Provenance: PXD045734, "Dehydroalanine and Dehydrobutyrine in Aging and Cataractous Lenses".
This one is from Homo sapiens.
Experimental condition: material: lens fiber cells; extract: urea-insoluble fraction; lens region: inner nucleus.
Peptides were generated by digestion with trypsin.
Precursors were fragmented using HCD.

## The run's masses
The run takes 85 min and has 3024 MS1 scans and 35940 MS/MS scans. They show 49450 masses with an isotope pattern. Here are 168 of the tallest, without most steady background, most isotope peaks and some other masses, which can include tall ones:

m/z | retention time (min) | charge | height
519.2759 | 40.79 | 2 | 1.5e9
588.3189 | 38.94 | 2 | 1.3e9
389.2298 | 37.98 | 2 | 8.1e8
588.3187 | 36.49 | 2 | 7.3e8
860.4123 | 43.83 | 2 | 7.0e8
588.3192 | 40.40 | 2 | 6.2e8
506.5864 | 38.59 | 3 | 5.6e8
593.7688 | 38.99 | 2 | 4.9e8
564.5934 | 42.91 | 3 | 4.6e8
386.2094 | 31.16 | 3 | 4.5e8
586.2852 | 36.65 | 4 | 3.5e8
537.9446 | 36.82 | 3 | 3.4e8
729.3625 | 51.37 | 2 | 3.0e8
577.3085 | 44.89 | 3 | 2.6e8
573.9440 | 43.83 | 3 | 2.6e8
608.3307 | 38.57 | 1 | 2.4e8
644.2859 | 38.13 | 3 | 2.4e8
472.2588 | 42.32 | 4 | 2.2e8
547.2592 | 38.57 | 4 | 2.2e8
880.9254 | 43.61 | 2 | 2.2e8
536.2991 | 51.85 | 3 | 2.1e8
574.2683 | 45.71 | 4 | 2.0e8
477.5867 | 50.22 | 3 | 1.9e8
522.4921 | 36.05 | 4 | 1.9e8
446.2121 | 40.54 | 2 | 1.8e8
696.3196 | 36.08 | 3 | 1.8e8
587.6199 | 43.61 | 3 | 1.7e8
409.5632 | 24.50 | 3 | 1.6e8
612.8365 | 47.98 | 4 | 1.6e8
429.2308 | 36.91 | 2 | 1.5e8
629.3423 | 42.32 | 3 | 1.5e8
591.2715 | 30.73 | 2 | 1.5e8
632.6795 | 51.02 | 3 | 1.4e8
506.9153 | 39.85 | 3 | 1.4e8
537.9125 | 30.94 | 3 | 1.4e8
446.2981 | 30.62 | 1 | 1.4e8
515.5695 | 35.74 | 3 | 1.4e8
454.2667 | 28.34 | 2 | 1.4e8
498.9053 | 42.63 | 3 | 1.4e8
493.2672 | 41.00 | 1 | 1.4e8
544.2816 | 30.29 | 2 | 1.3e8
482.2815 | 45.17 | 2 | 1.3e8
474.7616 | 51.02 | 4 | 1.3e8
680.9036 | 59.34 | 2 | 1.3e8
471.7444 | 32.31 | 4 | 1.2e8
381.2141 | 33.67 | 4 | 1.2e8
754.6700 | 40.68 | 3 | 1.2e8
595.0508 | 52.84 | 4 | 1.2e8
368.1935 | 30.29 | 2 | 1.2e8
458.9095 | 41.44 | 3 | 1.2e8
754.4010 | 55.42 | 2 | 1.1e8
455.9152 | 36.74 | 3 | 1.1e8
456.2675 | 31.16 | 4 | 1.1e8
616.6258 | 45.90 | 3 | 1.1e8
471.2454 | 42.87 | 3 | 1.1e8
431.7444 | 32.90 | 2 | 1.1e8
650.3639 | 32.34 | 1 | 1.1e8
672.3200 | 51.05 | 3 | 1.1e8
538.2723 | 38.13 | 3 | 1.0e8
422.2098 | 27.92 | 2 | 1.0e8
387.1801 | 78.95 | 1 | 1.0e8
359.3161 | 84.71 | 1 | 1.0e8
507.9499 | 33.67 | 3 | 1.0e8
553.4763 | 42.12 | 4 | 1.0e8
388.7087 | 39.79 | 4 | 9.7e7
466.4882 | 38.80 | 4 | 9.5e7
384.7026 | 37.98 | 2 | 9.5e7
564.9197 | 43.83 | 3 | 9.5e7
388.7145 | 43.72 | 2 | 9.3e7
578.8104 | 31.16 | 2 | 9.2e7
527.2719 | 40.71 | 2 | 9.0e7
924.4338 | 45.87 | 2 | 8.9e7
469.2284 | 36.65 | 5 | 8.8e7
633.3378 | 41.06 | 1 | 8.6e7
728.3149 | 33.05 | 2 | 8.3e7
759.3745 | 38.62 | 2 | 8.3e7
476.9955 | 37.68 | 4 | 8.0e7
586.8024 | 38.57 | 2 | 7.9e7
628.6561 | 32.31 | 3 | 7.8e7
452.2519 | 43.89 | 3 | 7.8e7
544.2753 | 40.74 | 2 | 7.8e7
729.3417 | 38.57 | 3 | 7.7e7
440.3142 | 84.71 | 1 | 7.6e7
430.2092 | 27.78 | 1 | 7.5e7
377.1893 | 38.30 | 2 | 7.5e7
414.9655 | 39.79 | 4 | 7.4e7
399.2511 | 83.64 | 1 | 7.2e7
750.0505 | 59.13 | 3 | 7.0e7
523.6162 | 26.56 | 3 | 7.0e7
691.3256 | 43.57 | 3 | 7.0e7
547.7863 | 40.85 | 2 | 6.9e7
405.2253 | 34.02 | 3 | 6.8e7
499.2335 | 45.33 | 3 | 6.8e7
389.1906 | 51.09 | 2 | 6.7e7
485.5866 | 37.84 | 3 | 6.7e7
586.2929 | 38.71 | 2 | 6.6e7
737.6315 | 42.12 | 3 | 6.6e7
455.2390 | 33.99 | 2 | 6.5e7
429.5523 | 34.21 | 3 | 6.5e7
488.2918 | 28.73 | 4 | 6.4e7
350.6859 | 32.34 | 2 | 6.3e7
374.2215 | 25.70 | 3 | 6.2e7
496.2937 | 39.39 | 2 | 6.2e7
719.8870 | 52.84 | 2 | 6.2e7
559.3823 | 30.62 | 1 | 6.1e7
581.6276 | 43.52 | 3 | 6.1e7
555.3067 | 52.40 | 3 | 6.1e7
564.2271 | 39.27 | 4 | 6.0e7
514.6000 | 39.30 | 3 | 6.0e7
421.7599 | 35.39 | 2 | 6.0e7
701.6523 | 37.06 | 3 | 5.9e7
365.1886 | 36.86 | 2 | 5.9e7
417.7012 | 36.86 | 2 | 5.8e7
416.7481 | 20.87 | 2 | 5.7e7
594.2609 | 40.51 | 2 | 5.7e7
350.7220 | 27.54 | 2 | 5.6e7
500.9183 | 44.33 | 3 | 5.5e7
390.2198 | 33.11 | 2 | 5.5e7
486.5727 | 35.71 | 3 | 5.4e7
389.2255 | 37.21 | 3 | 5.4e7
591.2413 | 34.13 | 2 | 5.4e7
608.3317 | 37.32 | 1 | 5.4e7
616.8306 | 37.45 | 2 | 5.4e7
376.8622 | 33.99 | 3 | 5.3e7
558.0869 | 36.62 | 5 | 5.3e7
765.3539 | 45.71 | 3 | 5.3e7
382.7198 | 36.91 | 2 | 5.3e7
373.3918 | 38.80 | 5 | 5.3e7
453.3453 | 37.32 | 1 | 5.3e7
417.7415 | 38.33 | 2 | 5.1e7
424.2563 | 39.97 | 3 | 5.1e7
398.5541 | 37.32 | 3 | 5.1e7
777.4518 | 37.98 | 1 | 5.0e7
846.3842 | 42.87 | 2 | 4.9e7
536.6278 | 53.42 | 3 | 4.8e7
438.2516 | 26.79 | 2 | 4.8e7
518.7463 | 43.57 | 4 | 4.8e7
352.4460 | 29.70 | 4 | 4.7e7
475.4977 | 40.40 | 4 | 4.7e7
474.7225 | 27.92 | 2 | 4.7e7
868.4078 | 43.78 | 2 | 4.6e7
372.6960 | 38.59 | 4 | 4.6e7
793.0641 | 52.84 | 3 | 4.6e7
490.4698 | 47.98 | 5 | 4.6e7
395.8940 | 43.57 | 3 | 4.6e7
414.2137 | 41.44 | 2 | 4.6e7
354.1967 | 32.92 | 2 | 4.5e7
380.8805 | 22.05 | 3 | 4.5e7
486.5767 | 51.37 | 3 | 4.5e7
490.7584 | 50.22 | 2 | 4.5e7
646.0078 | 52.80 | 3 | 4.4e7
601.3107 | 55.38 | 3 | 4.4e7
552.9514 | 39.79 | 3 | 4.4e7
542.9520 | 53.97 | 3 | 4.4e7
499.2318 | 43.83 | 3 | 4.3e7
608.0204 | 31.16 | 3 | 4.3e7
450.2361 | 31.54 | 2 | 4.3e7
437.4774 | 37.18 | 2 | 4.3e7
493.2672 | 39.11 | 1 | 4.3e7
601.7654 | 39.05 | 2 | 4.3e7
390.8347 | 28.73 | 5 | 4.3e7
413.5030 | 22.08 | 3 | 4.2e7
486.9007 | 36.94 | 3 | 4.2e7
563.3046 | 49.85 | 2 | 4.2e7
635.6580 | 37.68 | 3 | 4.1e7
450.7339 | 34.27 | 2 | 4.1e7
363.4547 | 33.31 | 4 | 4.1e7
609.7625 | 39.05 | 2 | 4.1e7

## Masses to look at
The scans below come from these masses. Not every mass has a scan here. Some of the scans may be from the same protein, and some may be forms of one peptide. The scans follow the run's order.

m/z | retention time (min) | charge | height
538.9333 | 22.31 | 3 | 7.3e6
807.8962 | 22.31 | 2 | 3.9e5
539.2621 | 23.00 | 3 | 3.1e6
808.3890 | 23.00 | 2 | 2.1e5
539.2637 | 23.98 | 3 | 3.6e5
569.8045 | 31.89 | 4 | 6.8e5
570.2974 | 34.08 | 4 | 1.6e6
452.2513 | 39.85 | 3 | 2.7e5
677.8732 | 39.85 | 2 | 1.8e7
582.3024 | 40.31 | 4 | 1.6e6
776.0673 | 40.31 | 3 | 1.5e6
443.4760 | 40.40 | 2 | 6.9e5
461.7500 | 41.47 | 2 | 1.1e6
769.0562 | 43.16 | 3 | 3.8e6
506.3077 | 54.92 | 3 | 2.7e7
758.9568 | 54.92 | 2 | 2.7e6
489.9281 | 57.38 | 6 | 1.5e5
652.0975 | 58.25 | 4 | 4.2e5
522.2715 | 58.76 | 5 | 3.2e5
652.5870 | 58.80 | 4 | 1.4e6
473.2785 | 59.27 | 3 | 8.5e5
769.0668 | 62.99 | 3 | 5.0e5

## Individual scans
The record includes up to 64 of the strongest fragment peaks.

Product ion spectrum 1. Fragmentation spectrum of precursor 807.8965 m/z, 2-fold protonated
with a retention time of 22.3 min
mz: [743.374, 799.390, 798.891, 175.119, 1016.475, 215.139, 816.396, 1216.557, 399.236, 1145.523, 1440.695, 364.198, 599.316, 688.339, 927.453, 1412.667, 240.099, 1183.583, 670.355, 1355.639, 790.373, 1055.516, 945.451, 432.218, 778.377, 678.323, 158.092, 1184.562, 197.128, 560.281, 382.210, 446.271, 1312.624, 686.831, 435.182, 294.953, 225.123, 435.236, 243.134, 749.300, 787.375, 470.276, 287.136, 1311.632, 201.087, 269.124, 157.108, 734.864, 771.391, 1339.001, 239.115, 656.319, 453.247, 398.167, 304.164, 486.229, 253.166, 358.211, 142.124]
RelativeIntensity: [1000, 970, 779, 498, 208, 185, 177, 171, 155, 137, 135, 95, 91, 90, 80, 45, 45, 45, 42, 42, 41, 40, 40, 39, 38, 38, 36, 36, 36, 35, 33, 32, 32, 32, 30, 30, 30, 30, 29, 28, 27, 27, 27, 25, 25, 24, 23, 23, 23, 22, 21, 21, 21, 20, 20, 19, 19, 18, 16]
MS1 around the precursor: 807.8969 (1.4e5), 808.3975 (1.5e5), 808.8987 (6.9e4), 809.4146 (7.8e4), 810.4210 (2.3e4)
Call: EIRAEAEQQQQER
ID confidence: firm, 99%
From: Phakinin (BFSP2, Q13515)
Peak identities: 743.374 (y12(2+)) | 799.390 (b7) | 798.891 (precursor-H2O(2+)) | 175.119 (y1) | 1016.475 (y8) | 215.139 (a2) | 816.396 (y6) | 1216.557 (y10) | 399.236 (b3) | 1145.523 (y9) | 599.316 (b5) | 688.339 (y5) | 927.453 (b8) | 1183.583 (b10) | 670.355 (b6) | 1355.639 (y11-NH3) | 1055.516 (b9) | 945.451 (y7) | 432.218 (y3) | 678.323 (y11-NH3(2+)) | 158.092 (y1-NH3) | 560.281 (y4) | 382.210 (b3-NH3) | 1312.624 (b11 13C) | 686.831 (y11(2+)) | 225.123 (b2-H2O) | 243.134 (b2) | 470.276 (b4) | 287.136 (y2-NH3) | 1311.632 (b11) | 201.087 (internal-AE) | 157.108 (y1-H2O) | 734.864 (y12-NH3(2+)) | 656.319 (b11(2+)) | 453.247 (b4-NH3) | 304.164 (y2)

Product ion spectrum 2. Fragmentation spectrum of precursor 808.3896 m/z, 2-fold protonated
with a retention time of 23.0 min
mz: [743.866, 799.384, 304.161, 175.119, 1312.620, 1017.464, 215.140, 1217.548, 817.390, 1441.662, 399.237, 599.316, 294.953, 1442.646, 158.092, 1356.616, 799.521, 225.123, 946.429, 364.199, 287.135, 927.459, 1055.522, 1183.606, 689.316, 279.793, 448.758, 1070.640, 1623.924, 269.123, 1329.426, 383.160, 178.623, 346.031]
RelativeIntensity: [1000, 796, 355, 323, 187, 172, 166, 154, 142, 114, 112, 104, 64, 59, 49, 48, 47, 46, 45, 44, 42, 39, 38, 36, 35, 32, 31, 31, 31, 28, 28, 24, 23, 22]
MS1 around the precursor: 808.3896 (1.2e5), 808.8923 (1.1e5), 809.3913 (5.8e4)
Compared with scan 1, the neutral mass is about 0.99 Da heavier. Shared peaks include scan 1's b3, b5, b7, b8, b9, y1 and y2. Shifted by that mass: scan 1's b11 to 1312.620, y5 to 689.316, y6 to 817.390, y7 to 946.429, y8 to 1017.464.
Call: EIRAEAEQQQQ(deam)ER
ID confidence: good, 85%
Alternatives: EIRAEAEQQQ(deam)QER (speculative, 15%)
Positional isomers that this scan does not fully resolve.
From: Phakinin (BFSP2, Q13515)
Peak identities (best match): 743.866 (y12(2+)) | 799.384 (b7) | 304.161 (y2) | 175.119 (y1) | 1312.620 (b11) | 1017.464 (y8) | 215.140 (a2) | 1217.548 (y10) | 817.390 (y6) | 1441.662 (b12) | 399.237 (b3) | 599.316 (b5) | 158.092 (y1-NH3) | 1356.616 (y11-NH3) | 225.123 (b2-H2O) | 946.429 (y7) | 287.135 (y2-NH3) | 927.459 (b8) | 1055.522 (b9) | 689.316 (y5)

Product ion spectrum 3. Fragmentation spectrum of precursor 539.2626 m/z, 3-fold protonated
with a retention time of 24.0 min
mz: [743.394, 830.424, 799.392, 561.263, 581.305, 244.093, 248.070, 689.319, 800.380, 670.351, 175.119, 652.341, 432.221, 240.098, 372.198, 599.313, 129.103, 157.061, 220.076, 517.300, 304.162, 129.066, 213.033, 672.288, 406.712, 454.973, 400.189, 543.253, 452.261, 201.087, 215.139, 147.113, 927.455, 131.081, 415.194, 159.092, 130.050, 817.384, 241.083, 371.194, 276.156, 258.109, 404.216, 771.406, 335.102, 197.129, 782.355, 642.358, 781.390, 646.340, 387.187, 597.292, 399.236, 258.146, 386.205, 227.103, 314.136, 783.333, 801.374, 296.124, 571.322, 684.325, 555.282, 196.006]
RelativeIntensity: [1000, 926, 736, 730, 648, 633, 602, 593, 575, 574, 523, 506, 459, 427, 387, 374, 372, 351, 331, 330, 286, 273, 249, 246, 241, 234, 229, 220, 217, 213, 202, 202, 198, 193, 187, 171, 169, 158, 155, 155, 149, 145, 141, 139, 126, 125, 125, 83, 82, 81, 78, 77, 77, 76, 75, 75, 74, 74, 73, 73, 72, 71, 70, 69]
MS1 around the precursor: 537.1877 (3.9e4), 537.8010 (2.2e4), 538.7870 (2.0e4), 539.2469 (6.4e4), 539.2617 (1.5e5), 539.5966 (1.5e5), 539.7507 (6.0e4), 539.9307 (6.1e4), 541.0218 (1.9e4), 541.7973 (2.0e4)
Same neutral mass as scan 2, at another charge. A modification may sit on another residue here, which would move the fragments between the two sites. Recurring here: scan 2's b3, b5, b7, b8, y1, y2, y5 and y6.
Call: EIRAEAEQQQ(deam)QER
ID confidence: good, 95%
From: Phakinin (BFSP2, Q13515)
Peak identities: 799.392 (b7) | 561.263 (y4) | 581.305 (b5-H2O) | 689.319 (y5) | 670.351 (b6) | 175.119 (y1) | 652.341 (b6-H2O) | 432.221 (y3) | 240.098 (internal-EQ-H2O) | 599.313 (b5) | 304.162 (y2) | 672.288 (y5-NH3) | 400.189 (y6-H2O(2+)) | 543.253 (y4-H2O) | 452.261 (b4-H2O) | 201.087 (internal-AE) | 215.139 (a2) | 927.455 (b8) | 415.194 (y3-NH3) | 817.384 (y6) | 258.109 (internal-EQ) | 642.358 (a6) | 781.390 (b7-H2O) | 399.236 (b3) | 571.322 (a5)

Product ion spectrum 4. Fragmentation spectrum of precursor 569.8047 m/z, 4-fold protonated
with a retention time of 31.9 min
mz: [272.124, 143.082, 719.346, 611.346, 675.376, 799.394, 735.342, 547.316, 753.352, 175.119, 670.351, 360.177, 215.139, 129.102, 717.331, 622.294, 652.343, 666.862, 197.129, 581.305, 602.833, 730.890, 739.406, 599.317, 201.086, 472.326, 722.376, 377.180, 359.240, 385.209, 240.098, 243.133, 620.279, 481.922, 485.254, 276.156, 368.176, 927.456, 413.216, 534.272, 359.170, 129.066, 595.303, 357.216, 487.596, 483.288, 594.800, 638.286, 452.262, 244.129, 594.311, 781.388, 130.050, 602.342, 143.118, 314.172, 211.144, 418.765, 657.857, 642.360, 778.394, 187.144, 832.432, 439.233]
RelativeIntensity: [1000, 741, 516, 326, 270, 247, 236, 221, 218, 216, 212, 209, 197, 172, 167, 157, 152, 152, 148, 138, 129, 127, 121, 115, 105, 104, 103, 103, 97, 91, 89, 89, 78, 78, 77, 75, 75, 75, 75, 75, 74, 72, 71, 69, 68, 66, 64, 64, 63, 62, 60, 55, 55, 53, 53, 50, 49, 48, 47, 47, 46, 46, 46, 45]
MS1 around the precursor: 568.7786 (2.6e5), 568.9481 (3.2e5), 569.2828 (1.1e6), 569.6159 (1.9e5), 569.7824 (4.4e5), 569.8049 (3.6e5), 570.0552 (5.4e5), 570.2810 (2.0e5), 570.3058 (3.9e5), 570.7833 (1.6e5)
Compared with scan 1, the neutral mass is about 661.41 Da heavier. Shared peaks include that scan's b2, b5, b6, b7, b8 and y1.
Call: EIRAEAEQQQQERAHLLAR
ID confidence: firm, 99%
From: Phakinin (BFSP2, Q13515)
Peak identities: 272.124 (internal-AEA) | 611.346 (y10(2+)) | 675.376 (y11(2+)) | 799.394 (b7) | 547.316 (y9(2+)) | 175.119 (y1) | 670.351 (b6) | 215.139 (a2) | 652.343 (b6-H2O) | 666.862 (y11-NH3(2+)) | 581.305 (b5-H2O) | 602.833 (y10-NH3(2+)) | 730.890 (y12-NH3(2+)) | 739.406 (y12(2+)) | 599.317 (b5) | 472.326 (y4) | 359.240 (y3) | 243.133 (b2) | 927.456 (b8) | 483.288 (y8(2+)) | 452.262 (b4-H2O) | 781.388 (b7-H2O) | 602.342 (y10-H2O(2+)) | 418.765 (y7(2+)) | 642.360 (a6)

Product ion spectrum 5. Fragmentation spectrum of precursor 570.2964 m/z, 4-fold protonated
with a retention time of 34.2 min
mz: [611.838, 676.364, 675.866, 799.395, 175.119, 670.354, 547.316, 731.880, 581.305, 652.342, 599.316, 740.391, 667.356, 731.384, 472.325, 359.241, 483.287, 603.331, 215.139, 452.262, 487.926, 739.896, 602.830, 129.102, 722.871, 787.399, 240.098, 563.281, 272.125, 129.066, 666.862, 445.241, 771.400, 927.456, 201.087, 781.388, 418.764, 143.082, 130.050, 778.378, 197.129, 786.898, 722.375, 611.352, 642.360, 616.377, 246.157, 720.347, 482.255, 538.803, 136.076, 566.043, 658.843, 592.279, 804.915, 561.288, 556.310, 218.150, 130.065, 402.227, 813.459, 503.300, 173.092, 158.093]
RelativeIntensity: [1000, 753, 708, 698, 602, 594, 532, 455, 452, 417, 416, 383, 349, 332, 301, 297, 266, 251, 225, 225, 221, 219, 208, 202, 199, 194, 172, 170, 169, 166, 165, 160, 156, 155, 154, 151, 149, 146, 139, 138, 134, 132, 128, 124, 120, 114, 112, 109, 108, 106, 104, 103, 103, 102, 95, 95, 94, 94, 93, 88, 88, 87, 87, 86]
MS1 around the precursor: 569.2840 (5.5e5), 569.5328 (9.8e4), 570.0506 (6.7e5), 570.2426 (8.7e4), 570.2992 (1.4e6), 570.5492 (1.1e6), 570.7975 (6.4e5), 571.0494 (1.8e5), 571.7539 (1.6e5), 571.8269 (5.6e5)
Relative to scan 4, the neutral mass is about 1.97 Da heavier. Shared peaks include that scan's b7, b8, y1, y3, y4, y7(2+), y8(2+) and y9(2+). Moved by the same mass, divided by the ion's charge: that scan's y11(2+) to 676.364, y12(2+) to 740.391.
Call: EIRAEAEQQ(deam)Q(deam)QERAHLLAR
ID confidence: tentative, 50%
Alternatives: EIRAEAEQQQ(deam)QERAHLLAR picked at isotope +1 (speculative, 25%); EIRAEAEQ(deam)QQ(deam)QERAHLLAR (speculative, 15%)
From: Phakinin (BFSP2, Q13515)
Peak identities (best match): 611.838 (y10(2+)) | 676.364 (y11(2+)) | 799.395 (b7) | 175.119 (y1) | 670.354 (b6) | 547.316 (y9(2+)) | 731.880 (y12-NH3(2+)) | 581.305 (b5-H2O) | 652.342 (b6-H2O) | 599.316 (b5) | 740.391 (y12(2+)) | 667.356 (y11-H2O(2+)) | 731.384 (y12-H2O(2+)) | 472.325 (y4) | 359.241 (y3) | 483.287 (y8(2+)) | 603.331 (y10-H2O(2+) 13C) | 215.139 (a2) | 452.262 (b4-H2O) | 602.830 (y10-H2O(2+)) | 272.125 (internal-AEA) | 771.400 (a7) | 927.456 (b8) | 201.087 (internal-AE) | 781.388 (b7-H2O) | 418.764 (y7(2+)) | 642.360 (a6) | 246.157 (y2) | 538.803 (y9-NH3(2+)) | 566.043 (precursor-NH3(4+)) | 804.915 (y13(2+)) | 173.092 (internal-AE-CO) | 158.093 (y1-NH3)

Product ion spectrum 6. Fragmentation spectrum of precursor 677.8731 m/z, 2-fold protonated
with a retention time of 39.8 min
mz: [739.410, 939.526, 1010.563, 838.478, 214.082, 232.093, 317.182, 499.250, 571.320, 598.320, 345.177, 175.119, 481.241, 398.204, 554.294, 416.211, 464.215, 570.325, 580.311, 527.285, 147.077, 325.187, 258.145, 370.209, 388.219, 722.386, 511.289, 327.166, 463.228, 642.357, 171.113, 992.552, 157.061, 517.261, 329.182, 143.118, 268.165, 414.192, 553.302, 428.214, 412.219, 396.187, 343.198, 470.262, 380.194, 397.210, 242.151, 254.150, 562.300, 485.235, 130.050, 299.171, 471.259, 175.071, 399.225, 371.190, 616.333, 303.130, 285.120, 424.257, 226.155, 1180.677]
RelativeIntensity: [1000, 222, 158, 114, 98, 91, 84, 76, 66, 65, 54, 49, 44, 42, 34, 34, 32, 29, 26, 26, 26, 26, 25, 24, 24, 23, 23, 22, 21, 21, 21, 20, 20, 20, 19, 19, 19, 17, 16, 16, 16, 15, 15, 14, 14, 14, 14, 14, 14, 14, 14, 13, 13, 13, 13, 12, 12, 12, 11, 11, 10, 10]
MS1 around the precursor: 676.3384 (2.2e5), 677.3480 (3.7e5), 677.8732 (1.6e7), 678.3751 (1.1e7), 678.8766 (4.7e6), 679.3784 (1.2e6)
Call: SSGLATVPAPGLER
ID confidence: firm, 99%
From: Phakinin (BFSP2, Q13515)
Peak identities: 739.410 (y7) | 939.526 (y9) | 1010.563 (y10) | 838.478 (y8) | 214.082 (b3-H2O) | 232.093 (b3) | 317.182 (a4) | 499.250 (b6-H2O) | 571.320 (y5) | 598.320 (b7-H2O) | 345.177 (b4) | 175.119 (y1) | 398.204 (b5-H2O) | 554.294 (y5-NH3) | 416.211 (b5) | 147.077 (a2) | 258.145 (internal-SGL) | 370.209 (y7(2+)) | 388.219 (a5) | 722.386 (y7-NH3) | 327.166 (b4-H2O) | 642.357 (y6) | 171.113 (internal-GL) | 992.552 (y10-H2O) | 157.061 (b2-H2O) | 517.261 (b6) | 329.182 (internal-SGLA) | 143.118 (internal-GL-CO) | 268.165 (internal-VPA) | 343.198 (internal-GLAT) | 470.262 (y9(2+)) | 397.210 (internal-PGLE) | 242.151 (internal-GLA) | 175.071 (b2) | 616.333 (b7) | 1180.677 (y12)

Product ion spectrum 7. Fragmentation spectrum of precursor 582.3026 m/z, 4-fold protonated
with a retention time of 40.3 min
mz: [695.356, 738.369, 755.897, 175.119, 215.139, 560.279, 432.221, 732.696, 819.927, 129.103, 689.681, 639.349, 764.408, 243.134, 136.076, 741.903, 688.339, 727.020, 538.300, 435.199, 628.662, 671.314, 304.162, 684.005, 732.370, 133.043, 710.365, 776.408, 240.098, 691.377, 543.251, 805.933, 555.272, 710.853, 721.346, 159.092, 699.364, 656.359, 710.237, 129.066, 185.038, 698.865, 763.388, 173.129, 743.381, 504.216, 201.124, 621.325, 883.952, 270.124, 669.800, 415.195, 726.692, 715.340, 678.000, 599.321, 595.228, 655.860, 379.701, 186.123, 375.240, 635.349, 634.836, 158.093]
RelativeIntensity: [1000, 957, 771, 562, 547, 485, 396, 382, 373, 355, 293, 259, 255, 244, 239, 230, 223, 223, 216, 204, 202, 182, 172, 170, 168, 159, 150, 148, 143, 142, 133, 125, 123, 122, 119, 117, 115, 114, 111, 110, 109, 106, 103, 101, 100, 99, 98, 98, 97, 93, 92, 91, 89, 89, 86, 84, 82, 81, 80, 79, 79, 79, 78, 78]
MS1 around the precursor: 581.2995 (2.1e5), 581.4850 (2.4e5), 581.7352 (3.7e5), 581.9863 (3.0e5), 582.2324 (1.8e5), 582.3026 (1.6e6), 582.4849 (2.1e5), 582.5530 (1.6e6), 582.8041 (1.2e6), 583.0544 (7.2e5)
Compared with scan 1, the neutral mass is about 711.40 Da heavier. Shared peaks include that scan's y1, y2, y3, y4, y5 and y12(2+).
Call: LEAELREIRAEAEQQQQER
ID confidence: firm, 99%
From: Phakinin (BFSP2, Q13515)
Peak identities: 695.356 (y17(3+)) | 738.369 (y18(3+)) | 755.897 (b13(2+)) | 175.119 (y1) | 215.139 (a2) | 560.279 (y4) | 432.221 (y3) | 819.927 (b14(2+)) | 243.134 (b2) | 688.339 (y5) | 628.662 (y15(3+)) | 671.314 (y5-NH3) | 304.162 (y2) | 691.377 (b12(2+)) | 543.251 (y4-NH3) | 656.359 (b11(2+) 13C) | 743.381 (y12(2+)) | 883.952 (b15(2+)) | 415.195 (y3-NH3) | 655.860 (b11(2+)) | 158.093 (y1-NH3)

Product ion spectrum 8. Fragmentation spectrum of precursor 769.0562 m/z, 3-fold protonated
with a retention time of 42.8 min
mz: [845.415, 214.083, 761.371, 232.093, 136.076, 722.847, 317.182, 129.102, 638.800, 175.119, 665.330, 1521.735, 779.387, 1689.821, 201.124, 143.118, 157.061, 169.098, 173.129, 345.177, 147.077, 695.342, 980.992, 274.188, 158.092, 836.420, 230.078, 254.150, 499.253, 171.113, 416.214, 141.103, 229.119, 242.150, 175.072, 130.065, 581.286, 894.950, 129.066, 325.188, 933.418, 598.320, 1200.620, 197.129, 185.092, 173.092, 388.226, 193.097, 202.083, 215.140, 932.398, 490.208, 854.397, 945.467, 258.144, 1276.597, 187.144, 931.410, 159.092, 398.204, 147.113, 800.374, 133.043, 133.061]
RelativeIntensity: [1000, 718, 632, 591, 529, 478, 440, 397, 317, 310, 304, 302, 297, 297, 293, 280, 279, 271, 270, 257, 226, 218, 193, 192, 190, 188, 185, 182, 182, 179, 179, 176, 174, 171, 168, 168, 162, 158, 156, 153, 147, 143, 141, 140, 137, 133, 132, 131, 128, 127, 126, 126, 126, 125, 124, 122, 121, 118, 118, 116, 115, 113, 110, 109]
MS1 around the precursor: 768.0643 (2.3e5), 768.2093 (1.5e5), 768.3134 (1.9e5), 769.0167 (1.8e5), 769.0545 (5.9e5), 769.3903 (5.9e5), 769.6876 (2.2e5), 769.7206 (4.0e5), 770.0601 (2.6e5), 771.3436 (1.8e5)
Against scan 6, this peptide measures about 950.42 Da heavier. Recurring here: that scan's b2, b3, b4 and b5. Moved by the same mass, divided by the ion's charge: scan 6's y5 to 1521.735 (y15 here), y7 to 1689.821 (y17 here), y7(2+) to 845.415 (y17(2+) here), y9(2+) to 945.467 (y19(2+) here).
Call: SSGLATVPAPGLERDHGAVEDLGG
ID confidence: good, 90%
From: Phakinin (BFSP2, Q13515)
Peak identities: 845.415 (y17(2+)) | 214.083 (b3-H2O) | 761.371 (y15(2+)) | 232.093 (b3) | 317.182 (a4) | 1521.735 (y15) | 1689.821 (y17) | 201.124 (internal-TV) | 143.118 (internal-GL-CO) | 157.061 (b2-H2O) | 169.098 (internal-PA) | 173.129 (internal-TV-CO) | 345.177 (b4) | 147.077 (a2) | 980.992 (y20(2+)) | 499.253 (b6-H2O) | 171.113 (internal-GL) | 416.214 (b5) | 141.103 (internal-PA-CO) | 229.119 (internal-VE) | 242.150 (internal-GLA) | 175.072 (b2) | 894.950 (y18(2+)) | 129.066 (internal-GA) | 598.320 (b7-H2O) | 197.129 (internal-VP) | 173.092 (internal-AT) | 854.397 (y9) | 945.467 (y19(2+)) | 258.144 (internal-SGL) | 398.204 (b5-H2O) | 133.061 (y2)

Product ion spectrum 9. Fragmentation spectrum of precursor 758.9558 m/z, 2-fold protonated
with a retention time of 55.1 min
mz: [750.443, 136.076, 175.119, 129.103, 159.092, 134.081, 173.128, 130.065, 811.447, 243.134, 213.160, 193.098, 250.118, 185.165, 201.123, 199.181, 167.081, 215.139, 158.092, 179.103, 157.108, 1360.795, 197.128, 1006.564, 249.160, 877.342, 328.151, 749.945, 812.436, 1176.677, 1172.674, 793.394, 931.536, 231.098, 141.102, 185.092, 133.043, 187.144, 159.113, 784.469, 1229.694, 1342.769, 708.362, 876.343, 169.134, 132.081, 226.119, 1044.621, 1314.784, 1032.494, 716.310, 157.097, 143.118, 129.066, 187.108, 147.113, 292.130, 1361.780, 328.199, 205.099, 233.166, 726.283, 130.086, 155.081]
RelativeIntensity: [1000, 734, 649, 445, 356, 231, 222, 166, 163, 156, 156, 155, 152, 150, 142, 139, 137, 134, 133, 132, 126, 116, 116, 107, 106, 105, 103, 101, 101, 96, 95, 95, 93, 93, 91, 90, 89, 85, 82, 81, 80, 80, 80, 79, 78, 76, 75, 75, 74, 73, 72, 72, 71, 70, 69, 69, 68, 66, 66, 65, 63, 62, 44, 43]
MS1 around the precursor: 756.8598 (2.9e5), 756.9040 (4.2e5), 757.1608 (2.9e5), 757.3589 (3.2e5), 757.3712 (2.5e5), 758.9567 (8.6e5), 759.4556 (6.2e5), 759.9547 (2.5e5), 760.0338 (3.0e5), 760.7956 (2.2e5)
Call: RALGISSVFLQGLR
ID confidence: firm, 99%
From: Phakinin (BFSP2, Q13515)
Peak identities: 750.443 (precursor-NH3(2+)) | 175.119 (y1) | 158.092 (y1-NH3) | 157.108 (y1-H2O) | 1360.795 (y13) | 1006.564 (y9) | 749.945 (precursor-H2O(2+)) | 1176.677 (y11) | 1172.674 (b11) | 931.536 (b9) | 784.469 (b8) | 1229.694 (b12) | 1342.769 (b13) | 1044.621 (b10) | 1314.784 (a13) | 328.199 (y3-NH3)

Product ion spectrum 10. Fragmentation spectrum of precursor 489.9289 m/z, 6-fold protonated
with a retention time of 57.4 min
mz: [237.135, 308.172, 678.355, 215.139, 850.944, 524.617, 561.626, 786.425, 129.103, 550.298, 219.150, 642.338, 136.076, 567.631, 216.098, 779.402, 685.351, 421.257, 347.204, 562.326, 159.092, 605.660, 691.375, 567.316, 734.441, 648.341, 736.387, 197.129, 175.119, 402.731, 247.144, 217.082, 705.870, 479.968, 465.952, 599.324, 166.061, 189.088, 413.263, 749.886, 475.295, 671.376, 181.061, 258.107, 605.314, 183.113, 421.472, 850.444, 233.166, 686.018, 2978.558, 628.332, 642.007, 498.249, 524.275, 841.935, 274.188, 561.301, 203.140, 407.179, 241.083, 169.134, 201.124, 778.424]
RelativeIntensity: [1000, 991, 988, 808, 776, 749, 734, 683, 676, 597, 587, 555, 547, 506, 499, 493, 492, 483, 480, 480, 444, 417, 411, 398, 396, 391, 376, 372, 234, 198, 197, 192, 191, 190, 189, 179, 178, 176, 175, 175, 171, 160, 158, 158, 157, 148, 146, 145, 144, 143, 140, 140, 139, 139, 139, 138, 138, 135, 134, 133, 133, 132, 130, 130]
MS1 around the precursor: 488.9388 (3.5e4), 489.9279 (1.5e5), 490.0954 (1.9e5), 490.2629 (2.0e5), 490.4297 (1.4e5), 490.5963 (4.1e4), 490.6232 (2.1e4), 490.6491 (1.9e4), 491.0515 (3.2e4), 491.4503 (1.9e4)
Call: VHALEQVSQELETQ(deam)LRMHLESKATR
ID confidence: tentative, 60%
Alternatives: VHALEQVSQELETQLRMHLESKATR picked at isotope +1 (speculative, 30%)
Either deamidation, or the instrument picked a heavier isotope.
From: Phakinin (BFSP2, Q13515)
Peak identities (best match): 237.135 (b2) | 308.172 (b3) | 678.355 (b6) | 850.944 (y14(2+)) | 524.617 (y13(3+)) | 786.425 (y13(2+)) | 550.298 (b5) | 567.631 (y14(3+)) | 216.098 (internal-SQ) | 421.257 (b4) | 347.204 (y3) | 562.326 (y5) | 691.375 (y6) | 648.341 (y16(3+)) | 175.119 (y1) | 402.731 (y7(2+)) | 217.082 (internal-ES) | 189.088 (internal-ES-CO) | 475.295 (y4) | 671.376 (y11(2+)) | 258.107 (internal-EQ) | 841.935 (y14-H2O(2+))

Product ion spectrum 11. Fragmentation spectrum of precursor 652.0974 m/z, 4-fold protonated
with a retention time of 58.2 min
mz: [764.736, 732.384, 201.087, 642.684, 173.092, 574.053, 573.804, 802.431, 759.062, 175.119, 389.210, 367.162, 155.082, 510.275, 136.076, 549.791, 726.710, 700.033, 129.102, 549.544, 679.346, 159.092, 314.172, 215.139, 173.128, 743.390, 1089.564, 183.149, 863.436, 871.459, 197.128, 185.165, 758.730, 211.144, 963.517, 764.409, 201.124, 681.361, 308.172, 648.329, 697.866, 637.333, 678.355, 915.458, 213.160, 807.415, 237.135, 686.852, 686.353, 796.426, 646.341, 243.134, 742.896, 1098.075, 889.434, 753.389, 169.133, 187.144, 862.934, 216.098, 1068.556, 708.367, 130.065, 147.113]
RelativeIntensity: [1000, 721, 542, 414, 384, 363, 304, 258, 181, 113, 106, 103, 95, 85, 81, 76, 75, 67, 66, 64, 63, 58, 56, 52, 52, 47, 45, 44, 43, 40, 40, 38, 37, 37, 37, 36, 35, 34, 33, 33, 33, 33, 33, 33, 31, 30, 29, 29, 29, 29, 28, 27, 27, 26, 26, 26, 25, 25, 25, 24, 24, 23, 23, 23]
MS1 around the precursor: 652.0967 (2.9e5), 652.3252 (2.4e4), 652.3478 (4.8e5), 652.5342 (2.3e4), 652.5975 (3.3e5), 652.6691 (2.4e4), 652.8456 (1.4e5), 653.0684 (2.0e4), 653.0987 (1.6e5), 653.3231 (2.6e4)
Call: VHALEQVSQELETQLRMHLESK
ID confidence: good, 90%
From: Phakinin (BFSP2, Q13515)
Peak identities: 173.092 (y3-H2O(2+)) | 389.210 (b7(2+)) | 129.102 (y1-H2O) | 863.436 (y14-NH3(2+) 13C) | 871.459 (y14(2+)) | 308.172 (b3) | 678.355 (b6) | 807.415 (y13(2+)) | 237.135 (b2) | 686.852 (y11(2+) 13C) | 686.353 (y11(2+)) | 742.896 (y12(2+)) | 862.934 (y14-NH3(2+)) | 147.113 (y1)

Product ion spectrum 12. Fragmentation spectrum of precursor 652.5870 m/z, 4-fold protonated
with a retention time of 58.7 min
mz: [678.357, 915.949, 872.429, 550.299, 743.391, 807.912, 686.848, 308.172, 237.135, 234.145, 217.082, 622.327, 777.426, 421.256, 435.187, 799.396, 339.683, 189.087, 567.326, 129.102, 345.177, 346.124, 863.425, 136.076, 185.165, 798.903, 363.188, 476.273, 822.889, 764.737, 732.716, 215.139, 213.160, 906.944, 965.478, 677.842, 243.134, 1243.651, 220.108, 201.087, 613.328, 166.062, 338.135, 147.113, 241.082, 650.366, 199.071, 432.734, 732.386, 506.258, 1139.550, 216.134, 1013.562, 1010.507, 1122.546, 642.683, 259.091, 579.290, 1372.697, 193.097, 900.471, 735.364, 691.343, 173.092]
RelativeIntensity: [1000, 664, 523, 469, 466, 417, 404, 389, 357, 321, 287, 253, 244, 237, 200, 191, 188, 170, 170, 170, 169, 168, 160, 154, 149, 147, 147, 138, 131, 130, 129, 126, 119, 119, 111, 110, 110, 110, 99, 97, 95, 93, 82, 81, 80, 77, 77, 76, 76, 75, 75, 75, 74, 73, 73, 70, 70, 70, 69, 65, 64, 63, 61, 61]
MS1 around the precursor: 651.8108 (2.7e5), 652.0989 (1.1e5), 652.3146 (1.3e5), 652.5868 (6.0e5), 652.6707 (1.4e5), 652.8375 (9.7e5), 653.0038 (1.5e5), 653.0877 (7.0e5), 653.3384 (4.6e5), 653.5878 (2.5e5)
Compared with scan 11, this peptide measures about 1.96 Da heavier. Recurring here: that scan's b2, b3, b6 and y1. Moved by the same mass, divided by the ion's charge: that scan's y14(2+) to 872.429.
Call: VHALEQVSQ(deam)ELETQ(deam)LRMHLESK
ID confidence: firm, 99%
From: Phakinin (BFSP2, Q13515)
Peak identities: 678.357 (b6) | 915.949 (y15(2+)) | 872.429 (y14(2+)) | 550.299 (b5) | 743.391 (y12(2+)) | 807.912 (y13(2+)) | 686.848 (y11(2+)) | 308.172 (b3) | 237.135 (b2) | 234.145 (y2) | 217.082 (internal-SQ(deam)) | 622.327 (y10(2+)) | 777.426 (b7) | 421.256 (b4) | 799.396 (y13-NH3(2+)) | 339.683 (b6(2+)) | 189.087 (internal-SQ(deam)-CO) | 129.102 (y1-H2O) | 345.177 (y3-H2O) | 346.124 (internal-SQ(deam)E) | 863.425 (y14-H2O(2+)) | 798.903 (y13-H2O(2+)) | 363.188 (y3) | 476.273 (y4) | 215.139 (internal-LE-CO) | 906.944 (y15-H2O(2+)) | 965.478 (y16(2+)) | 677.842 (y11-H2O(2+)) | 243.134 (internal-LE) | 1243.651 (y10) | 613.328 (y5) | 147.113 (y1) | 241.082 (internal-Q(deam)E-H2O) | 650.366 (a6) | 199.071 (internal-SQ(deam)-H2O) | 432.734 (b8(2+)) | 216.134 (y2-H2O) | 1013.562 (y8) | 1122.546 (b10) | 259.091 (internal-Q(deam)E) | 1372.697 (y11) | 900.471 (y7) | 173.092 (y3-H2O(2+))

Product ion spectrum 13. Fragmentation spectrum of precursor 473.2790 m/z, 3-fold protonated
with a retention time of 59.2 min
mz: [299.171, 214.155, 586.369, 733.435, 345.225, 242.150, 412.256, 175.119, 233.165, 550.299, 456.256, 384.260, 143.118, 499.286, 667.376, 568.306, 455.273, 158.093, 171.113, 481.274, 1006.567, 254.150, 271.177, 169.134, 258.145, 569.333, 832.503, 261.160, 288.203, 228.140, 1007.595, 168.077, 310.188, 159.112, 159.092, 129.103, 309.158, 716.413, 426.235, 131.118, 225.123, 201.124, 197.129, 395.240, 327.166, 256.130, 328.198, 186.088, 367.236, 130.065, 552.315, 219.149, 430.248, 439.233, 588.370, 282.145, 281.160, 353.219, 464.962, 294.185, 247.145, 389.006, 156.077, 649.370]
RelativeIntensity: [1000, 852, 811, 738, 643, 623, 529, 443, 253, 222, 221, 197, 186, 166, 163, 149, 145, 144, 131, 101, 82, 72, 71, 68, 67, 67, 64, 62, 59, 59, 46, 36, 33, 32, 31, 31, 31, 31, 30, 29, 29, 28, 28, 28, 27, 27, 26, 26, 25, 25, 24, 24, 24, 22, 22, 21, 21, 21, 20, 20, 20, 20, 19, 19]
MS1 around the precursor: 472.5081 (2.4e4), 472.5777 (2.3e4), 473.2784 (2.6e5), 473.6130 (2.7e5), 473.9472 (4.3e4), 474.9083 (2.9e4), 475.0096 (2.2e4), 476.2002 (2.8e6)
Call: (cam)-ALGISSVFLQGLR
ID confidence: fair, 75%
From: Phakinin (BFSP2, Q13515), if the peptide is right
Peak identities: 299.171 (b3) | 214.155 (a2) | 586.369 (y5) | 733.435 (y6) | 345.225 (y3) | 242.150 (b2) | 412.256 (b4) | 175.119 (y1) | 233.165 (internal-FL-CO) | 456.256 (y4-NH3) | 384.260 (a4) | 143.118 (internal-LG-CO) | 499.286 (b5) | 667.376 (b7-H2O) | 568.306 (b6-H2O) | 455.273 (y4-H2O) | 158.093 (y1-NH3) | 171.113 (internal-LG) | 481.274 (b5-H2O) | 1006.567 (y9) | 271.177 (a3) | 258.145 (internal-GIS) | 832.503 (y7) | 261.160 (internal-FL) | 288.203 (y2) | 716.413 (y6-NH3) | 201.124 (internal-IS) | 328.198 (y3-NH3) | 186.088 (internal-QG) | 219.149 (internal-VF-CO) | 281.160 (b3-H2O) | 247.145 (internal-VF)

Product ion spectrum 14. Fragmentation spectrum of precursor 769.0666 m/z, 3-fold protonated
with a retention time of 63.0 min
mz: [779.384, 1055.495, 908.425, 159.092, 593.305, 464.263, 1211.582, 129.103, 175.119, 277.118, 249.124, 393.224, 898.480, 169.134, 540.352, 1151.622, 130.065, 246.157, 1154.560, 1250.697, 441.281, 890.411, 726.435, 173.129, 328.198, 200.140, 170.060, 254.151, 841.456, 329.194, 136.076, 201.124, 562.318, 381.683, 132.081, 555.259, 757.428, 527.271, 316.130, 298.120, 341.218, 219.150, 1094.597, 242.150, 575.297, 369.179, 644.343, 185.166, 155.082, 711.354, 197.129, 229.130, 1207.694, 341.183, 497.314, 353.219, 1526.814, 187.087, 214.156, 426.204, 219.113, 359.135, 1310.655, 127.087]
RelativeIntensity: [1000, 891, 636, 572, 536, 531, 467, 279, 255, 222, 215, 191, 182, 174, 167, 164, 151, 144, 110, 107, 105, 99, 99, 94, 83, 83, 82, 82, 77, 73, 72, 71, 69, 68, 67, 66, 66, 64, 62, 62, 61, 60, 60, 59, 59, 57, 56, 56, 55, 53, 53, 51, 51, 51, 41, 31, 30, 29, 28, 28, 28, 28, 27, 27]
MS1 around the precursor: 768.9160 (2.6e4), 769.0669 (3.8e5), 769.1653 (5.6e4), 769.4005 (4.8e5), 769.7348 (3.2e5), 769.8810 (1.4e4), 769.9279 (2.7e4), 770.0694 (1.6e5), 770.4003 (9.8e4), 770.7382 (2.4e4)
Call: AKQIVWN(deam)GPVGVFEWEAFAR
ID confidence: firm, 99%
From: Phosphoglycerate kinase 1 (PGK1, P00558)
Peak identities: 779.384 (y6) | 1055.495 (y8) | 908.425 (y7) | 159.092 (Imm-W) | 593.305 (y5) | 464.263 (y4) | 1211.582 (y10) | 175.119 (y1) | 277.118 (internal-FE) | 249.124 (internal-FE-CO) | 393.224 (y3) | 898.480 (b8) | 169.134 (internal-PV-CO) | 540.352 (b5) | 1151.622 (b11) | 246.157 (y2) | 1154.560 (y9) | 1250.697 (b12) | 441.281 (b4) | 890.411 (y7-H2O) | 726.435 (b6) | 328.198 (b3) | 200.140 (b2) | 254.151 (internal-GPV) | 841.456 (b7) | 381.683 (y6-NH3(2+)) | 316.130 (internal-EW) | 298.120 (internal-EW-H2O) | 341.218 (internal-QIV) | 1094.597 (b10) | 242.150 (internal-QI) | 575.297 (y5-H2O) | 369.179 (internal-N(deam)GPV) | 155.082 (internal-GP) | 197.129 (internal-PV) | 229.130 (y2-NH3) | 353.219 (internal-PVGV) | 1526.814 (b14) | 214.156 (internal-QI-CO) | 219.113 (internal-AF) | 359.135 (internal-WN(deam)G) | 1310.655 (y11) | 127.087 (internal-GP-CO)

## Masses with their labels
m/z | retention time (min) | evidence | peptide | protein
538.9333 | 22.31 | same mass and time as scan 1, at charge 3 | EIRAEAEQQQQER | BFSP2
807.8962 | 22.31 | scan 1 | EIRAEAEQQQQER | BFSP2
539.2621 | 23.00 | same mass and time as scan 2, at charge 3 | EIRAEAEQQQQ(deam)ER (site uncertain) | BFSP2
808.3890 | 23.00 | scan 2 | EIRAEAEQQQQ(deam)ER (site uncertain) | BFSP2
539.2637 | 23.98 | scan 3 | EIRAEAEQQQ(deam)QER | BFSP2
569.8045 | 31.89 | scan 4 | EIRAEAEQQQQERAHLLAR | BFSP2
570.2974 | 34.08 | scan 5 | EIRAEAEQQ(deam)Q(deam)QERAHLLAR (modification uncertain) | BFSP2
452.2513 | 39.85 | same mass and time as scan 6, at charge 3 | SSGLATVPAPGLER | BFSP2
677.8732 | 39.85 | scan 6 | SSGLATVPAPGLER | BFSP2
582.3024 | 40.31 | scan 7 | LEAELREIRAEAEQQQQER | BFSP2
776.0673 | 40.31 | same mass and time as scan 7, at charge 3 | LEAELREIRAEAEQQQQER | BFSP2
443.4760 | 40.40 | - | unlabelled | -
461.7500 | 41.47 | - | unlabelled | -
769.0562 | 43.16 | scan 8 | SSGLATVPAPGLERDHGAVEDLGG | BFSP2
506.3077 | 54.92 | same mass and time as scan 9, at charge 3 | RALGISSVFLQGLR | BFSP2
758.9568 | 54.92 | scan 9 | RALGISSVFLQGLR | BFSP2
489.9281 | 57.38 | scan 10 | VHALEQVSQELETQ(deam)LRMHLESKATR (uncertain) | BFSP2
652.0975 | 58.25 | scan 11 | VHALEQVSQELETQLRMHLESK | BFSP2
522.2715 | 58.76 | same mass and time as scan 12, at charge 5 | VHALEQVSQ(deam)ELETQ(deam)LRMHLESK | BFSP2
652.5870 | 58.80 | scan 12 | VHALEQVSQ(deam)ELETQ(deam)LRMHLESK | BFSP2
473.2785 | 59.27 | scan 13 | (cam)-ALGISSVFLQGLR (uncertain) | BFSP2, if the peptide is right
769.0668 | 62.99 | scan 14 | AKQIVWN(deam)GPVGVFEWEAFAR | PGK1

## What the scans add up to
- Scans 1, 2, 3, 4, 5, 6, 7, 8, 9, 10, 11 and 12: 8 peptides of Phakinin (BFSP2, Q13515). These scans cover residues 76-113, 122-146 and 370-394 of its 415 residues. Scan 13 may belong here too.